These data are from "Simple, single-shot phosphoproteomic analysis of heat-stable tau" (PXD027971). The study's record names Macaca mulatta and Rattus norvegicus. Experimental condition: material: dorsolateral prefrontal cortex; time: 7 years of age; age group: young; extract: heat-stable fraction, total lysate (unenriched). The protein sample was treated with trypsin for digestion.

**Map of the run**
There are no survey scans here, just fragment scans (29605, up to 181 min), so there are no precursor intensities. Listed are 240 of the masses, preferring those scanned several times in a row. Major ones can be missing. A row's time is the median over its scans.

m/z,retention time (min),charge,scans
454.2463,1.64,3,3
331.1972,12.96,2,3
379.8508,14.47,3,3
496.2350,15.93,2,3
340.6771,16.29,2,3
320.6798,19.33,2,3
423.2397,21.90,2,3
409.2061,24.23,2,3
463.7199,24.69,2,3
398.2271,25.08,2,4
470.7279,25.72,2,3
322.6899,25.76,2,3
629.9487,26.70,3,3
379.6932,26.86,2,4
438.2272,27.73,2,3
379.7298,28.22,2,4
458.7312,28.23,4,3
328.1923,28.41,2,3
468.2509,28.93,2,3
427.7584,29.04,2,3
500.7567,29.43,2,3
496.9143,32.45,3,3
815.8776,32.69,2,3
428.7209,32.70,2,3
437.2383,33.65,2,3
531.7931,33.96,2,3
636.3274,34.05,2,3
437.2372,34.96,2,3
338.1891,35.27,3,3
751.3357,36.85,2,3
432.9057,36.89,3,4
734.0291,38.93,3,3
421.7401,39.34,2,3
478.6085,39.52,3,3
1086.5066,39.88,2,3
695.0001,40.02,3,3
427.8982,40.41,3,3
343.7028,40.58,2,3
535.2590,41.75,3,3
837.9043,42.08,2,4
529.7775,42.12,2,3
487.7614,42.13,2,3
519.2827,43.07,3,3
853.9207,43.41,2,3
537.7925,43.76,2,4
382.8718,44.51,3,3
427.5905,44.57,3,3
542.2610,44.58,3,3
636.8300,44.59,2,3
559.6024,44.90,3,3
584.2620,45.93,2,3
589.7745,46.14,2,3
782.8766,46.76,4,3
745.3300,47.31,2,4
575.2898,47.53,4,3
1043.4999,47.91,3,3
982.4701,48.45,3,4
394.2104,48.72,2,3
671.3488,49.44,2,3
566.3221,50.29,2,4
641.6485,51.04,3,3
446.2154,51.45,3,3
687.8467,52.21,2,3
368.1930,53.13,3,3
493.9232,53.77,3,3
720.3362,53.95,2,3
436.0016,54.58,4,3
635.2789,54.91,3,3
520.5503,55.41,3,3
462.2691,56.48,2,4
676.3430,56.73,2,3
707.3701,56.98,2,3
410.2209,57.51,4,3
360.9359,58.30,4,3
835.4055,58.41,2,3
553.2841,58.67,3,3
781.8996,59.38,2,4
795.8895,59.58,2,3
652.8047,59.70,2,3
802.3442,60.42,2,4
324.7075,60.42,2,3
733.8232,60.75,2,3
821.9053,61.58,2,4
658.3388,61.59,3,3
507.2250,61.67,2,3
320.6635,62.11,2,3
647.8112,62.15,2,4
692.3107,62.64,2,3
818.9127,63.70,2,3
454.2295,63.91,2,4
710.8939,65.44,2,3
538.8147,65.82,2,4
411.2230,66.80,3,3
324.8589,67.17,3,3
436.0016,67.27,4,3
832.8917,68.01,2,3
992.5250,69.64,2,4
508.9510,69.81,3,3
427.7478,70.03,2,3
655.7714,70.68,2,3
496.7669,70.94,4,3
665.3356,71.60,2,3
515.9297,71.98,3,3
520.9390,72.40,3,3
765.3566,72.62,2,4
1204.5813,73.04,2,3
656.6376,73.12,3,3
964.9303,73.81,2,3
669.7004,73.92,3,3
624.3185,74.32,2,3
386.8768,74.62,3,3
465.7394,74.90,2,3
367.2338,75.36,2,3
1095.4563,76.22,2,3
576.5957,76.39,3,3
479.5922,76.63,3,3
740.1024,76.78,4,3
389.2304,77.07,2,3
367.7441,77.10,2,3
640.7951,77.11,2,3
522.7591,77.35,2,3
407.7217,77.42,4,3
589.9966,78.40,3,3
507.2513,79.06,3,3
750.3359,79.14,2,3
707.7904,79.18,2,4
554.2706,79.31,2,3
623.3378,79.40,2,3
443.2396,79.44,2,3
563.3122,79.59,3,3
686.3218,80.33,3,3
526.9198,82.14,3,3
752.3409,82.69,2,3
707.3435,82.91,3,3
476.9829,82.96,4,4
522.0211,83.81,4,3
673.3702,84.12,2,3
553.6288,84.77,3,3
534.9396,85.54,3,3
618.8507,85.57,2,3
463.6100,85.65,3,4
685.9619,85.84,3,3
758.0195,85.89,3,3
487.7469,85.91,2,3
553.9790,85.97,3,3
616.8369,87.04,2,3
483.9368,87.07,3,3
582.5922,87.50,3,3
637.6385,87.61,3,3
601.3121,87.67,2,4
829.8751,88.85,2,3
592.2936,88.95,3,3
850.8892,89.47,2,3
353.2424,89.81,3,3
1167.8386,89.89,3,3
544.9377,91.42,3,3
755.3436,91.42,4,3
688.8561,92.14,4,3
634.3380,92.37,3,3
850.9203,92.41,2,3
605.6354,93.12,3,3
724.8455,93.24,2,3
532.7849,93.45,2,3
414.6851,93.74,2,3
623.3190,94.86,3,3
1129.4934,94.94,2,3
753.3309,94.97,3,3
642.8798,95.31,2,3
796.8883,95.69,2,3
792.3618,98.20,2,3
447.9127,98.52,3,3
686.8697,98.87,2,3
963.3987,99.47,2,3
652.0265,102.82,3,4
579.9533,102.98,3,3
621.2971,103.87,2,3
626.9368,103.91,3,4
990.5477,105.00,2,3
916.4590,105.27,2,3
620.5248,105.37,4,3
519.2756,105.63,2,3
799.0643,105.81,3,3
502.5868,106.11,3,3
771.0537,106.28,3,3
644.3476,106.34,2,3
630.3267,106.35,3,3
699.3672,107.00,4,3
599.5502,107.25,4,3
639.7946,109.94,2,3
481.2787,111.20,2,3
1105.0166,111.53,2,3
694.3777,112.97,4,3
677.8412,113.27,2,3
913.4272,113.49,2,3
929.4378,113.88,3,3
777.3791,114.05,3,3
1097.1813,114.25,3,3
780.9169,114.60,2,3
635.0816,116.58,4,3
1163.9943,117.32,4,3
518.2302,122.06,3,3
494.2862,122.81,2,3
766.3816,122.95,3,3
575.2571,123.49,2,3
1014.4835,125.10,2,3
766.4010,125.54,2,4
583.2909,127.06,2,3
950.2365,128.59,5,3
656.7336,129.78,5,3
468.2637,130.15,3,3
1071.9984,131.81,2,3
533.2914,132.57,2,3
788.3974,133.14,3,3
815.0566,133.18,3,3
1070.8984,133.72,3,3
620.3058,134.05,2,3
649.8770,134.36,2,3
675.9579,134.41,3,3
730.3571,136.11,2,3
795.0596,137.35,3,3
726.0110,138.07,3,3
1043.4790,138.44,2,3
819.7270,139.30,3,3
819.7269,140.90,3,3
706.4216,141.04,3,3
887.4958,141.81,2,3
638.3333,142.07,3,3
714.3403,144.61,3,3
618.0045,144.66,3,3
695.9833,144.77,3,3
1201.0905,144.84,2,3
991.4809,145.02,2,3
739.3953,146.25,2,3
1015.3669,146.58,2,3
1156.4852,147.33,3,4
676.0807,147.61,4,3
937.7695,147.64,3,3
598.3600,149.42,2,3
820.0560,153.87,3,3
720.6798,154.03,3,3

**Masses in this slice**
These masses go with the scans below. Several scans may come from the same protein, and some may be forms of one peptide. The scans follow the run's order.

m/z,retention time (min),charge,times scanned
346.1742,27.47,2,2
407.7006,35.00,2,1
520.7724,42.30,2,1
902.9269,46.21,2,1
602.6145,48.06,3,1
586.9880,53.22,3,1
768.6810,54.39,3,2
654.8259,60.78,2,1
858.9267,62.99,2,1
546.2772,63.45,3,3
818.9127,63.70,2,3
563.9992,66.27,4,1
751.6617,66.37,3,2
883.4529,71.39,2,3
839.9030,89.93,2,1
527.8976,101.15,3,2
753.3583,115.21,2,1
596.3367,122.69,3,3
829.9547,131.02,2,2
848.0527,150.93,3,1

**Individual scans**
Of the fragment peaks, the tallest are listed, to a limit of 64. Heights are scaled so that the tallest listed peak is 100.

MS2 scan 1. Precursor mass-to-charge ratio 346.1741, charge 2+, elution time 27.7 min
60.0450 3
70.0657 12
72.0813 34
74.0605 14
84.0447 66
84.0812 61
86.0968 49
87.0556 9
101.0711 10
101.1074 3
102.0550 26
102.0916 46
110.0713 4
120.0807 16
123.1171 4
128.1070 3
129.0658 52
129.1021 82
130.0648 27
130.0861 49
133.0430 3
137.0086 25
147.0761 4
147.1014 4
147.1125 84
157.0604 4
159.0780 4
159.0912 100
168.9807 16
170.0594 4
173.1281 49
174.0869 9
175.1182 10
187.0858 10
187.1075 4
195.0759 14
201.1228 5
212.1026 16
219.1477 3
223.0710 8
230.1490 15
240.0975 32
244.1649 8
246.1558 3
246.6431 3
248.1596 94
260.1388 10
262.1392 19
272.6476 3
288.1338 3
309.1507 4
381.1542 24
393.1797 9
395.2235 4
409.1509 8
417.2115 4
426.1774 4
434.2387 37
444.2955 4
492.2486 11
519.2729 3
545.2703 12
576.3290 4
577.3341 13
Candidates, best first: unknown

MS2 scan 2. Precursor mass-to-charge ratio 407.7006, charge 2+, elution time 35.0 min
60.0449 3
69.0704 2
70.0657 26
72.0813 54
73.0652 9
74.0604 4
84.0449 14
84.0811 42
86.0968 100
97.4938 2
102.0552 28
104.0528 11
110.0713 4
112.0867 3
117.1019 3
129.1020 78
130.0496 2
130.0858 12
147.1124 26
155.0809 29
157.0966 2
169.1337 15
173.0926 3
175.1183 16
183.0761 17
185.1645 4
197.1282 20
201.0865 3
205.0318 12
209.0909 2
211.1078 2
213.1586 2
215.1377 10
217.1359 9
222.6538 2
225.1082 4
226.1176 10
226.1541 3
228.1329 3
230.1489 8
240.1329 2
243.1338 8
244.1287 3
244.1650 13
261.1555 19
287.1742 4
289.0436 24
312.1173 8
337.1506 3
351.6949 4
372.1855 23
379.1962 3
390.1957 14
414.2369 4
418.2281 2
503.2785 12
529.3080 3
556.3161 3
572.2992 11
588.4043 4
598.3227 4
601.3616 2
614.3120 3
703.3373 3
Candidates, best first:
* [-17.0265]-QAEIENK 98%
Marked peaks: {"84.0449": "a1", "84.0811": "imm K-NH3", "86.0968": "imm L/I", "102.0552": "imm E", "129.1020": "y1-H2O", "130.0858": "y1-NH3", "147.1124": "y1", "155.0809": "a2", "183.0761": "b2", "244.1287": "y2-NH3", "261.1555": "y2", "312.1173": "b3", "372.1855": "y3-H2O", "390.1957": "y3", "503.2785": "y4", "614.3120": "y5-H2O"}

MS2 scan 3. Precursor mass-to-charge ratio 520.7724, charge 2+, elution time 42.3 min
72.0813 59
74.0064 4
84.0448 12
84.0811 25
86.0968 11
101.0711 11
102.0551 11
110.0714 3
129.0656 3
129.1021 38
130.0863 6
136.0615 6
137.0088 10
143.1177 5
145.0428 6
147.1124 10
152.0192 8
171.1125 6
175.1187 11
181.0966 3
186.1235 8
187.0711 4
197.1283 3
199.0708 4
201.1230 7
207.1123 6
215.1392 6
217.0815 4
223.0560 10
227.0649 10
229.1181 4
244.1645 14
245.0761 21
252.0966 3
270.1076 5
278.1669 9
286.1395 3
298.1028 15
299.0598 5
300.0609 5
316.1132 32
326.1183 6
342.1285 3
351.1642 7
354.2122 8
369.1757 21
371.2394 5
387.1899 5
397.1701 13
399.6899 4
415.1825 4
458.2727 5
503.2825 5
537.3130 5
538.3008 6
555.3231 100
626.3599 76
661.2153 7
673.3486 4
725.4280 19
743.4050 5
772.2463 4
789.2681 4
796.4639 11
Candidates, best first:
* EN[+0.9840]AVAPSPVR 98%
Marked peaks: {"72.0813": "imm V", "84.0448": "imm E-H2O", "102.0551": "a1", "143.1177": "int AV-CO", "171.1125": "int AV", "175.1187": "y1", "187.0711": "int N[+0.9840]A", "197.1283": "int PV", "217.0815": "a2", "227.0649": "b2-H2O", "245.0761": "b2", "278.1669": "y5^2+", "286.1395": "int N[+0.9840]AV", "298.1028": "b3-H2O", "316.1132": "b3", "354.2122": "y3-NH3", "371.2394": "y3", "397.1701": "b4-H2O", "415.1825": "b4", "458.2727": "y4", "537.3130": "y5-H2O", "538.3008": "y5-NH3", "555.3231": "y5", "626.3599": "y6", "725.4280": "y7", "796.4639": "y8"}

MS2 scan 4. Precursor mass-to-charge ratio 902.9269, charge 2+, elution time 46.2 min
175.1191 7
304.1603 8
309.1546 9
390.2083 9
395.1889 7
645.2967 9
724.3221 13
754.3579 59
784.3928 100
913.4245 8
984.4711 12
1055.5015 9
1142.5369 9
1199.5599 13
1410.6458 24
Candidates, best first:
* EPAPPNGSAAEPPAEAGSR 99%
Marked peaks: {"175.1191": "y1", "309.1546": "int PPN", "390.2083": "y4", "395.1889": "b4", "645.2967": "b7-H2O", "754.3579": "y16^2+", "784.3928": "y8", "913.4245": "y9", "984.4711": "y10", "1055.5015": "y11", "1142.5369": "y12", "1199.5599": "y13", "1410.6458": "y15"}

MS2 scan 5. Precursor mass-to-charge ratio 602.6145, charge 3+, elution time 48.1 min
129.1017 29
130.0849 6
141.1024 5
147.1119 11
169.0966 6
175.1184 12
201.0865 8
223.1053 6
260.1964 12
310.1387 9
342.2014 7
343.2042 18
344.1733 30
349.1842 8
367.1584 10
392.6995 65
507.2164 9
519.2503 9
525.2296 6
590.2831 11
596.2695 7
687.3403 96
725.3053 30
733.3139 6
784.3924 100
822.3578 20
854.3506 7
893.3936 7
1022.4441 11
Candidates, best first:
* EPAPPN[+0.9840]GSAAEPPAEAGSR 75%
Marked peaks: {"141.1024": "int PA-CO", "169.0966": "int PA", "175.1184": "y1", "201.0865": "int AE", "310.1387": "int PPN[+0.9840]", "344.1733": "y7^2+", "367.1584": "int PPN[+0.9840]G", "392.6995": "y8^2+", "519.2503": "y5", "525.2296": "int PPN[+0.9840]GSA", "590.2831": "y6", "687.3403": "y7", "733.3139": "b8-H2O", "784.3924": "y8", "822.3578": "b9", "893.3936": "b10", "1022.4441": "b11"}

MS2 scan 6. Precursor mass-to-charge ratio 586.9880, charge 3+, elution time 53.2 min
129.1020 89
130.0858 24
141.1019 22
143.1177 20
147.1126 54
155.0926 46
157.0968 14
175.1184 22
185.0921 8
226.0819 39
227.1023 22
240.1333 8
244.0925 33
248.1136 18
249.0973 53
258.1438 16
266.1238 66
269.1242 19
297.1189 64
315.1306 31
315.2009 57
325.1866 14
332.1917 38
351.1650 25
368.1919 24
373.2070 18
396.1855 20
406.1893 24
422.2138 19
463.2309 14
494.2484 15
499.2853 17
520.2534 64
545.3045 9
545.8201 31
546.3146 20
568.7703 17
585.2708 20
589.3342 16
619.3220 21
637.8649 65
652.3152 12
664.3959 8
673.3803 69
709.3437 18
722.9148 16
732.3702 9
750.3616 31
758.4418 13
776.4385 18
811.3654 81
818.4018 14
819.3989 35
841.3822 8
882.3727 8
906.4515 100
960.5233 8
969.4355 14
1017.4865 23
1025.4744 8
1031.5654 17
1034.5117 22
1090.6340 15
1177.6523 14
Candidates, best first:
* ENAVAPSPVRAPAPSPAK 99%
Marked peaks: {"129.1020": "y1-H2O", "130.0858": "y1-NH3", "147.1126": "y1", "226.0819": "b2-H2O", "240.1333": "int APA", "244.0925": "b2", "297.1189": "b3-H2O", "315.1306": "b3", "315.2009": "y3", "325.1866": "y7-H2O^2+", "396.1855": "b4-H2O", "499.2853": "y5", "545.8201": "y11^2+", "589.3342": "y12^2+", "637.8649": "y13^2+", "673.3803": "y14^2+", "722.9148": "y15^2+", "758.4418": "y16^2+", "1090.6340": "y11", "1177.6523": "y12"}
Looks chimeric with: KIPEPVQSAPEGESHR, charge 3, m/z 587.64; its peaks: y1 175.1184, y5 585.2708, b6 664.3959, y7 811.3654, y9 969.4355

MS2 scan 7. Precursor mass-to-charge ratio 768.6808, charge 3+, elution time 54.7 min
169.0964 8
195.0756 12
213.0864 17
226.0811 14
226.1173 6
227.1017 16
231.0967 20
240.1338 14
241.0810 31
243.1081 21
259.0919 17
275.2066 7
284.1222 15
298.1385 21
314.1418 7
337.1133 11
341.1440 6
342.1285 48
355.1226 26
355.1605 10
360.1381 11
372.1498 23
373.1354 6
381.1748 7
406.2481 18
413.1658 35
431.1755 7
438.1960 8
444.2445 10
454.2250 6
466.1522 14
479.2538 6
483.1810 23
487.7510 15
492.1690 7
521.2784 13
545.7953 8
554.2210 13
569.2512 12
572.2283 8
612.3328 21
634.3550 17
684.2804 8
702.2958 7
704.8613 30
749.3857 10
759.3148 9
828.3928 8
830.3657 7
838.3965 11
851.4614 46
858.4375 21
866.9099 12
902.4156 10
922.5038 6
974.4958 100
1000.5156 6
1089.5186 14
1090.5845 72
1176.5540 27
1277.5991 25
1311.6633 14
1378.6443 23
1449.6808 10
Candidates, best first:
* EENQAGPEATTSDPQDLDMKK 99%
Marked peaks: {"213.0864": "int DP", "226.1173": "int PQ", "227.1017": "int PE", "231.0967": "a2", "241.0810": "b2-H2O", "243.1081": "int NQ", "259.0919": "b2", "275.2066": "y2", "284.1222": "int GPE", "298.1385": "int PEA", "341.1440": "int DPQ", "355.1226": "b3-H2O", "355.1605": "int AGPE", "372.1498": "int ENQ", "373.1354": "b3", "406.2481": "y3", "454.2250": "int PQDL", "483.1810": "b4-H2O", "487.7510": "y8^2+", "521.2784": "y4", "554.2210": "b5-H2O", "569.2512": "int PQDLD", "572.2283": "b5", "634.3550": "y5", "749.3857": "y6", "838.3965": "y15^2+", "866.9099": "y16^2+", "902.4156": "y17^2+", "974.4958": "y8", "1089.5186": "y9", "1176.5540": "y10", "1277.5991": "y11", "1378.6443": "y12", "1449.6808": "y13"}

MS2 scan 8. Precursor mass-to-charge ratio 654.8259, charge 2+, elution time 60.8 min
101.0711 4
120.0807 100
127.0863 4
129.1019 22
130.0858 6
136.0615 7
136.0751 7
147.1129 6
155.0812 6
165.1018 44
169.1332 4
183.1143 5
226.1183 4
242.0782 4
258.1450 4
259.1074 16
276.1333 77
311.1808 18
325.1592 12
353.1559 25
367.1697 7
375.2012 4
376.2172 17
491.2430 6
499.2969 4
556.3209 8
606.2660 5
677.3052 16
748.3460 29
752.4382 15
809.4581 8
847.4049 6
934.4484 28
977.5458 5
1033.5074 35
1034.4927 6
Candidates, best first:
* FQVSVAADDTQK 99%
Marked peaks: {"101.0711": "imm Q", "120.0807": "imm F", "129.1019": "y1-H2O", "130.0858": "y1-NH3", "147.1129": "y1", "258.1450": "y2-NH3", "259.1074": "b2-NH3", "276.1333": "b2", "375.2012": "b3", "376.2172": "y3", "491.2430": "y4", "606.2660": "y5", "677.3052": "y6", "748.3460": "y7", "847.4049": "y8", "934.4484": "y9", "1033.5074": "y10", "1034.4927": "b10"}
Looks chimeric with: SGDRGETGPAGPAGPVGPVGAR, charge 3, m/z 654.66; its peaks: y5 499.2969, y6 556.3209, y8 752.4382, y9 809.4581, y11 977.5458

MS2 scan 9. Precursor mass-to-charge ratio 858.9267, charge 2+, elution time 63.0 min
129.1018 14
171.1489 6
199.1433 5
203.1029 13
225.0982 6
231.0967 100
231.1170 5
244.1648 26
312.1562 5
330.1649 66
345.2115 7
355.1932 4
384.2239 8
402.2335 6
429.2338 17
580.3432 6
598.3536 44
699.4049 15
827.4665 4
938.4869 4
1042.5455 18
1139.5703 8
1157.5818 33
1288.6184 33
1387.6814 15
Candidates, best first:
* TEVVMN[+0.9840]SQQTPVGTPK 98%
Marked peaks: {"129.1018": "y1-H2O", "171.1489": "int VV-CO", "199.1433": "int VV", "203.1029": "a2", "231.0967": "b2", "231.1170": "int VM", "244.1648": "y2", "312.1562": "b3-H2O", "330.1649": "b3", "345.2115": "y3", "384.2239": "y4-H2O", "402.2335": "y4", "429.2338": "b4", "580.3432": "y6-H2O", "598.3536": "y6", "699.4049": "y7", "827.4665": "y8", "938.4869": "y9-NH3", "1042.5455": "y10", "1139.5703": "y11-H2O", "1157.5818": "y11", "1288.6184": "y12", "1387.6814": "y13"}

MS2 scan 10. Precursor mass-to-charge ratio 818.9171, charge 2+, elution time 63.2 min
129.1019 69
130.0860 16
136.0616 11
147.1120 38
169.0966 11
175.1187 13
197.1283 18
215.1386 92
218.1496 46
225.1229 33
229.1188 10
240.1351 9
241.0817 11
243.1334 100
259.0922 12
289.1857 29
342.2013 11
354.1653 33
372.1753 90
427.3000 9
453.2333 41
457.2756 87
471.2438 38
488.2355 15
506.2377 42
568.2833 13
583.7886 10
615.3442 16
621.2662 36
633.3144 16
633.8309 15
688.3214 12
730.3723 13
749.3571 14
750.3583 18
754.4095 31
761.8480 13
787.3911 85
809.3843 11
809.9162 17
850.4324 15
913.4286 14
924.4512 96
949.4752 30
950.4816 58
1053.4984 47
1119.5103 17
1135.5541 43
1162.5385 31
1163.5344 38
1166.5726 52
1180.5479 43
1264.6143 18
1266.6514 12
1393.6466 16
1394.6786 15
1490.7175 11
Candidates, best first:
* EIEVLEHGDSAPAAAK 90%
Marked peaks: {"129.1019": "y1-H2O", "130.0860": "y1-NH3", "147.1120": "y1", "169.0966": "int AP", "215.1386": "a2", "218.1496": "y2", "225.1229": "b2-H2O", "229.1188": "int EV", "240.1351": "int APA", "243.1334": "b2", "289.1857": "y3", "342.2013": "int IEV", "354.1653": "b3-H2O", "372.1753": "b3", "453.2333": "b4-H2O", "457.2756": "y5", "471.2438": "b4", "583.7886": "y12^2+", "615.3442": "y7", "730.3723": "y8", "787.3911": "y9", "850.4324": "b7", "924.4512": "y10", "1053.4984": "y11", "1162.5385": "b11-H2O", "1163.5344": "b11-H2O M+1", "1166.5726": "y12", "1180.5479": "b11", "1394.6786": "y14", "1490.7175": "b15"}
Looks chimeric with: LEEEGQSLKDEMAR, charge 2, m/z 817.89; its peaks: y1 175.1187, y4 506.2377, y5 621.2662, y6 749.3571, y8 949.4752

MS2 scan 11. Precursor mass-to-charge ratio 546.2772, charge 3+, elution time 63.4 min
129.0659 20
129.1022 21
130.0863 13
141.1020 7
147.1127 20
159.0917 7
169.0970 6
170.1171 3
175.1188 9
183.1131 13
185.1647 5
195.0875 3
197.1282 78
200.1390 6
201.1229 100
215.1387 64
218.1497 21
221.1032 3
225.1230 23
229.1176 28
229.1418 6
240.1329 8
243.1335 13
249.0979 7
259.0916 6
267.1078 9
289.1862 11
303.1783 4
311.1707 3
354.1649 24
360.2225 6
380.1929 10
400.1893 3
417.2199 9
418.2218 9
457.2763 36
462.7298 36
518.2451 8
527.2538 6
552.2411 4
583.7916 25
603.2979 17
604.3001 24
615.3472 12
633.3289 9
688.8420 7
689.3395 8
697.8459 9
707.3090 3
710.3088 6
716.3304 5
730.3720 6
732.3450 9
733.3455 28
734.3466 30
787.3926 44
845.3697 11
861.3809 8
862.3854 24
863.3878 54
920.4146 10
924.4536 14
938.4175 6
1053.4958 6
Same neutral mass as scan 10, in a different charge state and at about the same time. The peaks in common include scan 10's y3, y5, y7, y8, y9, y10, y11 and y12^2+.
Candidates, best first:
* EIEVLEHGDSAPAAAK 99%
Marked peaks: {"129.1022": "y1-H2O", "130.0863": "y1-NH3", "141.1020": "int AP-CO", "147.1127": "y1", "169.0970": "int AP", "195.0875": "int HG", "200.1390": "y2-H2O", "201.1229": "y2-NH3", "215.1387": "a2", "218.1497": "y2", "225.1230": "b2-H2O", "229.1418": "y5^2+", "240.1329": "int APA", "243.1335": "b2", "249.0979": "int EH-H2O", "267.1078": "int EH", "289.1862": "y3", "311.1707": "int APAA", "354.1649": "b3-H2O", "360.2225": "y4", "380.1929": "int LEH", "457.2763": "y5", "462.7298": "y10^2+", "518.2451": "y11-H2O^2+", "527.2538": "y11^2+", "583.7916": "y12^2+", "615.3472": "y7", "633.3289": "y13^2+", "688.8420": "y14-H2O^2+", "689.3395": "y14-NH3^2+", "697.8459": "y14^2+", "730.3720": "y8", "787.3926": "y9", "924.4536": "y10", "1053.4958": "y11"}
Looks chimeric with: DLEEWNQR, charge 2, m/z 545.25; its peaks: y1 175.1188, b2 229.1176, y2 303.1783, y3 417.2199, y4 603.2979, y5 732.3450, y6 861.3809

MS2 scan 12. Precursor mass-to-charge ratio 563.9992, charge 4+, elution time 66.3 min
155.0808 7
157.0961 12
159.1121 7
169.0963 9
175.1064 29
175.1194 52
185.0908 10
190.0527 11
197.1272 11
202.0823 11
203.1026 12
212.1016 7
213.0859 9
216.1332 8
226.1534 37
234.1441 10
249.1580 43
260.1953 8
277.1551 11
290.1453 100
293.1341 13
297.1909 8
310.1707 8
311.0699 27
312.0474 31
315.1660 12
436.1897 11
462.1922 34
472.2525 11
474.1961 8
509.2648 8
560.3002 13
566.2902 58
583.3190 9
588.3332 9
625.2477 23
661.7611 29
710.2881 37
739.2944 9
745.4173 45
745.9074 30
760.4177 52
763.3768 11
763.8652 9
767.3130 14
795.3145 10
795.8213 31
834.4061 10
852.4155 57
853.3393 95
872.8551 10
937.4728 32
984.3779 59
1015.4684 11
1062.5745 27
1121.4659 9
Candidates, best first:
* APKPDGPGGGPGGSHMGGNYGDDR 99%
Marked peaks: {"155.0808": "int GP", "169.0963": "b2", "175.1194": "y1", "185.0908": "int PD-CO", "202.0823": "int GGS", "212.1016": "int GPG", "213.0859": "int PD", "226.1534": "int PK", "290.1453": "y2", "297.1909": "b3", "436.1897": "int PGGSH", "462.1922": "y4", "509.2648": "b5", "566.2902": "b6", "625.2477": "y5", "661.7611": "y13^2+", "710.2881": "y14^2+", "739.2944": "y6", "767.3130": "y16^2+", "795.8213": "y17^2+", "834.4061": "b10", "853.3393": "y8", "872.8551": "y19^2+", "984.3779": "y9"}

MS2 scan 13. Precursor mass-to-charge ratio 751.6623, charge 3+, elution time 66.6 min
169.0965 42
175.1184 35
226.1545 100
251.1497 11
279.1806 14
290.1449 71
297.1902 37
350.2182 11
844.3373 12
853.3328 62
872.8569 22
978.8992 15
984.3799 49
Same neutral mass as scan 12, at another charge and at about the same time. The peaks in common include that scan's b2, b3, y1, y2, y8, y9 and y19^2+.
Candidates, best first:
* APKPDGPGGGPGGSHMGGNYGDDR 90%
Marked peaks: {"169.0965": "b2", "175.1184": "y1", "226.1545": "int PK", "279.1806": "b3-H2O", "290.1449": "y2", "297.1902": "b3", "844.3373": "y18^2+", "853.3328": "y8", "872.8569": "y19^2+", "978.8992": "y21^2+", "984.3799": "y9"}

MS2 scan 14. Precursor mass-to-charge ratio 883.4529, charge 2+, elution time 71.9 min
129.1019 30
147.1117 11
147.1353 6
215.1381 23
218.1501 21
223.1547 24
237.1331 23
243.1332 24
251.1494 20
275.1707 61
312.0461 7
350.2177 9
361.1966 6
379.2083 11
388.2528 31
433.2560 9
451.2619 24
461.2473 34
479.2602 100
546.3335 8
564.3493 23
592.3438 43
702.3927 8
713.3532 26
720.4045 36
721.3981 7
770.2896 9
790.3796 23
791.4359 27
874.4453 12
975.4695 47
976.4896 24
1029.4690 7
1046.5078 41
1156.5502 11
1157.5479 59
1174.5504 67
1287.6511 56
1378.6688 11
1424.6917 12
Candidates, best first:
* EIVHIQAGQCGNQIGAK 50%
* EIVHLQAGQCGNQIGAK 50%
Marked peaks (top candidate): {"129.1019": "y1-H2O", "147.1117": "y1", "215.1381": "a2", "218.1501": "y2", "223.1547": "int HI-CO", "237.1331": "int VH", "243.1332": "b2", "251.1494": "int HI", "275.1707": "y3", "350.2177": "int IVH", "379.2083": "int HIQ", "388.2528": "y4", "451.2619": "a4", "461.2473": "b4-H2O", "479.2602": "b4", "564.3493": "a5", "592.3438": "b5", "702.3927": "b6-H2O", "720.4045": "b6", "790.3796": "y8", "791.4359": "b7", "874.4453": "precursor-H2O^2+", "975.4695": "y10", "1029.4690": "y11-NH3", "1046.5078": "y11", "1157.5479": "y12-NH3", "1174.5504": "y12", "1287.6511": "y13", "1378.6688": "b13", "1424.6917": "y14"}

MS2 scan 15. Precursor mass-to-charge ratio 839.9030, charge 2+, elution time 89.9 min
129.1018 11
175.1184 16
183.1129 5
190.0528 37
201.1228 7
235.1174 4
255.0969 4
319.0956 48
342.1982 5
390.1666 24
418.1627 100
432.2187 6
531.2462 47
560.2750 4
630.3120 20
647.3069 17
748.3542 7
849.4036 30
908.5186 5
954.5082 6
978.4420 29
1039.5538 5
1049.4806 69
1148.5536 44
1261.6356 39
Candidates, best first:
* [+42.0106]-M[+15.9949]EVLVAETTSQQER 99%
Marked peaks: {"175.1184": "y1", "190.0528": "b1", "255.0969": "b2-CH4SO", "319.0956": "b2", "342.1982": "int EVL", "390.1666": "a3", "418.1627": "b3", "432.2187": "y3", "531.2462": "b4", "560.2750": "y4", "630.3120": "b5", "647.3069": "y5", "748.3542": "y6", "849.4036": "y7", "978.4420": "y8", "1049.4806": "y9", "1148.5536": "y10", "1261.6356": "y11"}

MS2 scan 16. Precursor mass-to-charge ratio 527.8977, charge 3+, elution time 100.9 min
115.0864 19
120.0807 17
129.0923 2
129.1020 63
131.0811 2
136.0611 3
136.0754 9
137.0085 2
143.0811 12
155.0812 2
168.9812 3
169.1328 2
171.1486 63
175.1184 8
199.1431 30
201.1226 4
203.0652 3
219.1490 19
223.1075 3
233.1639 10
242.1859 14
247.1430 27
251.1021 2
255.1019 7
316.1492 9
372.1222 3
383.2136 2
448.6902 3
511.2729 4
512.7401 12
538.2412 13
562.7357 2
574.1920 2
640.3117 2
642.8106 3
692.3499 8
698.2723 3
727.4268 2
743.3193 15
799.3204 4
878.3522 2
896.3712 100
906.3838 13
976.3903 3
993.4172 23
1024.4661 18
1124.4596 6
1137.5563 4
Candidates, best first: no confident match

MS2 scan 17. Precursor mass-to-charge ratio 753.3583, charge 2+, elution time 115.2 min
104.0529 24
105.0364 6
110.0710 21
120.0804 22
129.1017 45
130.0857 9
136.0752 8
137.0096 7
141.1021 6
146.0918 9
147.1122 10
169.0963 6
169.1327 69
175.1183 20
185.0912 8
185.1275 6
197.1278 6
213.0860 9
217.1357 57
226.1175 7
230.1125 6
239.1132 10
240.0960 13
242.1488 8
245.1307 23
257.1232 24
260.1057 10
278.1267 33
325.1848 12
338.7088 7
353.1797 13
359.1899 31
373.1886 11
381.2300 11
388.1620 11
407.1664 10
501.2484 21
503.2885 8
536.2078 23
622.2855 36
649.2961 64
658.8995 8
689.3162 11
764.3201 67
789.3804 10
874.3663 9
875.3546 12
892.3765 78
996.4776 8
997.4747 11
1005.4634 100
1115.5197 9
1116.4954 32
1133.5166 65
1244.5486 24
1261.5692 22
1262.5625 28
Candidates, best first:
* LMQQLQDLEECR 99%
Marked peaks: {"104.0529": "imm M", "175.1183": "y1", "217.1357": "a2", "242.1488": "int QL", "245.1307": "b2", "257.1232": "int QQ", "260.1057": "int MQ", "278.1267": "y2", "373.1886": "b3", "388.1620": "int MQQ", "407.1664": "y3", "501.2484": "b4", "536.2078": "y4", "622.2855": "y10-H2O^2+", "649.2961": "y5", "764.3201": "y6", "874.3663": "y7-H2O", "875.3546": "y7-NH3", "892.3765": "y7", "1005.4634": "y8", "1115.5197": "y9-H2O", "1116.4954": "y9-NH3", "1133.5166": "y9", "1244.5486": "y10-NH3", "1261.5692": "y10", "1262.5625": "y10 M+1"}

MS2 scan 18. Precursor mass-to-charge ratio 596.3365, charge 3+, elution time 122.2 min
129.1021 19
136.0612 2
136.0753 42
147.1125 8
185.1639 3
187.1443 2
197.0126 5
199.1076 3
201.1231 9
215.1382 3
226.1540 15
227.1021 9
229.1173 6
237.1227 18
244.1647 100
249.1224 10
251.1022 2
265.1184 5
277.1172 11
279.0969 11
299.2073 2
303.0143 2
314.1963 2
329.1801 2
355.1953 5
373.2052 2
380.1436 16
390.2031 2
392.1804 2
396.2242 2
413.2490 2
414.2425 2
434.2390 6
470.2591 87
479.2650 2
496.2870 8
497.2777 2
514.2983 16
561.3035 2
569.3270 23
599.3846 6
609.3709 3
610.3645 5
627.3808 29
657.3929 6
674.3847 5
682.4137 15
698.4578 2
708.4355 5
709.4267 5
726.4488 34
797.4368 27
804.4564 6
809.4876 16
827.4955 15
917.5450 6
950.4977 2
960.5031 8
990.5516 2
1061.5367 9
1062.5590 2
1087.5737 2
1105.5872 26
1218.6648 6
Candidates, best first:
* KGINTLVTYDLVPEPK 99%
Marked peaks: {"129.1021": "y1-H2O", "136.0753": "imm Y", "147.1125": "y1", "187.1443": "int TL-CO", "199.1076": "int PE-CO", "201.1231": "int VT", "215.1382": "int TL", "226.1540": "y2-H2O", "227.1021": "int PE", "229.1173": "int DL", "237.1227": "int TY-CO", "244.1647": "y2", "251.1022": "int YD-CO", "265.1184": "int TY", "279.0969": "int YD", "299.2073": "b3", "314.1963": "b6^2+", "329.1801": "int INT", "355.1953": "y3-H2O", "373.2052": "y3", "380.1436": "int TYD", "392.1804": "int YDL", "396.2242": "b4-NH3", "413.2490": "b4", "470.2591": "y4", "496.2870": "b5-H2O", "514.2983": "b5", "569.3270": "y5", "599.3846": "a6", "609.3709": "b6-H2O", "627.3808": "b6", "682.4137": "y6", "698.4578": "a7", "708.4355": "b7-H2O", "709.4267": "b7-NH3", "726.4488": "b7", "797.4368": "y7", "809.4876": "b8-H2O", "827.4955": "b8", "960.5031": "y8", "990.5516": "b9", "1061.5367": "y9", "1087.5737": "b10-H2O", "1105.5872": "b10", "1218.6648": "b11"}

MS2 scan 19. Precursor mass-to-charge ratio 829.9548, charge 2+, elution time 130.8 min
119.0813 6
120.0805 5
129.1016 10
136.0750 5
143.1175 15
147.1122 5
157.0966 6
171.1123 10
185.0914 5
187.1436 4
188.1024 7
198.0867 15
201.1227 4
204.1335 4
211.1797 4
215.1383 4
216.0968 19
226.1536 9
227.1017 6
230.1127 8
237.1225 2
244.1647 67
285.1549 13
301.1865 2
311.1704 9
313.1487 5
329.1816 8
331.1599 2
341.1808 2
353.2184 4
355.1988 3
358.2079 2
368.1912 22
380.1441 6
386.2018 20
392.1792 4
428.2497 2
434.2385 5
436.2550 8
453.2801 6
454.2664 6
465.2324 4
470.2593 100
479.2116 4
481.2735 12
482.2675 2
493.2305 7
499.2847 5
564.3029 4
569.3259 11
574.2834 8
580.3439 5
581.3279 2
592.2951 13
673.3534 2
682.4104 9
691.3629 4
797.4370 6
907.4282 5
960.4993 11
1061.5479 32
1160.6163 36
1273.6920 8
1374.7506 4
Compared with scan 18, the neutral mass is about 128.09 Da lighter. The peaks in common include scan 18's y1, y2, y4, y5, y6, y7, y8 and y9. Shifted by that mass: scan 18's b3 to 171.1123 (b2 here), b4 to 285.1549 (b3 here), b5 to 386.2018 (b4 here), b6 to 499.2847 (b5 here).
Candidates, best first:
* GINTLVTYDLVPEPK 99%
Marked peaks: {"129.1016": "y1-H2O", "136.0750": "imm Y", "143.1175": "a2", "147.1122": "y1", "171.1123": "b2", "187.1436": "int TL-CO", "188.1024": "int NT-CO", "198.0867": "int NT-H2O", "201.1227": "int VT", "215.1383": "int TL", "216.0968": "int NT", "226.1536": "y2-H2O", "227.1017": "int PE", "244.1647": "y2", "285.1549": "b3", "311.1704": "int INT-H2O", "329.1816": "int INT", "355.1988": "y3-H2O", "358.2079": "a4", "368.1912": "b4-H2O", "380.1441": "int TYD", "386.2018": "b4", "392.1792": "int YDL", "428.2497": "int NTLV", "470.2593": "y4", "479.2116": "int VTYD", "481.2735": "b5-H2O", "493.2305": "int TYDL", "499.2847": "b5", "569.3259": "y5", "580.3439": "b6-H2O", "581.3279": "b6-NH3", "682.4104": "y6", "797.4370": "y7", "960.4993": "y8", "1061.5479": "y9", "1160.6163": "y10", "1273.6920": "y11", "1374.7506": "y12"}

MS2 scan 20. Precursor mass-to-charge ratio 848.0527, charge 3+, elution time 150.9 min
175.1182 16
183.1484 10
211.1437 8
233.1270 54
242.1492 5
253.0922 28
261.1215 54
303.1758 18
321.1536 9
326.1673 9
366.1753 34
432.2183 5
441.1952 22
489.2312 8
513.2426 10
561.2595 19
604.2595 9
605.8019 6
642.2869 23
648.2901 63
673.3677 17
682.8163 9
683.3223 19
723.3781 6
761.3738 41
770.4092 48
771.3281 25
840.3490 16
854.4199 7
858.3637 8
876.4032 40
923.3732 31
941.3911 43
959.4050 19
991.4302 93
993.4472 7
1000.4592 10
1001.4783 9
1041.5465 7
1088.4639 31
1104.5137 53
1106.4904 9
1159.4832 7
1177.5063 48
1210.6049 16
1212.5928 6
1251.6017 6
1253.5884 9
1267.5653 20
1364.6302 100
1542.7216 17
Candidates, best first: unknown

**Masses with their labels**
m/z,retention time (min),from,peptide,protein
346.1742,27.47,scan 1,unknown,-
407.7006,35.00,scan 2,[-17.0265]-QAEIENK,PALM
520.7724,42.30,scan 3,EN[+0.9840]AVAPSPVR,PALM
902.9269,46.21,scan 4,EPAPPNGSAAEPPAEAGSR,PALM
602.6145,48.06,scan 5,EPAPPN[+0.9840]GSAAEPPAEAGSR (uncertain),"PALM, if the peptide is right"
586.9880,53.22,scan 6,ENAVAPSPVRAPAPSPAK,PALM
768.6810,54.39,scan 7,EENQAGPEATTSDPQDLDMKK,PALM
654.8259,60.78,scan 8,FQVSVAADDTQK,WNK1
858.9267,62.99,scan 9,TEVVMN[+0.9840]SQQTPVGTPK,PALM
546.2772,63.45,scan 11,EIEVLEHGDSAPAAAK,PALM
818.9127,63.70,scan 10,EIEVLEHGDSAPAAAK,PALM
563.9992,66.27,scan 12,APKPDGPGGGPGGSHMGGNYGDDR,TRIM72
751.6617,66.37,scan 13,APKPDGPGGGPGGSHMGGNYGDDR,TRIM72
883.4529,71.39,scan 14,EIVHIQAGQCGNQIGAK (I or L uncertain),Tubb2a (or a close relative)
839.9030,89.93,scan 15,[+42.0106]-M[+15.9949]EVLVAETTSQQER,PALM
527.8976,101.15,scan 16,unknown,-
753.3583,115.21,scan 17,LMQQLQDLEECR,LZIC
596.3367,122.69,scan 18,KGINTLVTYDLVPEPK,COX5A
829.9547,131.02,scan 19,GINTLVTYDLVPEPK,COX5A
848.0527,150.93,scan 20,unknown,-

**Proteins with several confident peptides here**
- Scans 2, 3, 4, 6, 7, 9, 10, 11 and 15: 8 peptides of Paralemmin-1 (PALM, A0A1D5QN16). These scans cover residues 1-14, 25-31, 94-127, 132-147 and 339-378 of its 387 residues. Scan 5 may belong here too.
- Scans 18 and 19: 2 peptides of Cytochrome c oxidase subunit 5A, mitochondrial (COX5A, Q53CF8). These scans cover residues 72-87 of its 150 residues.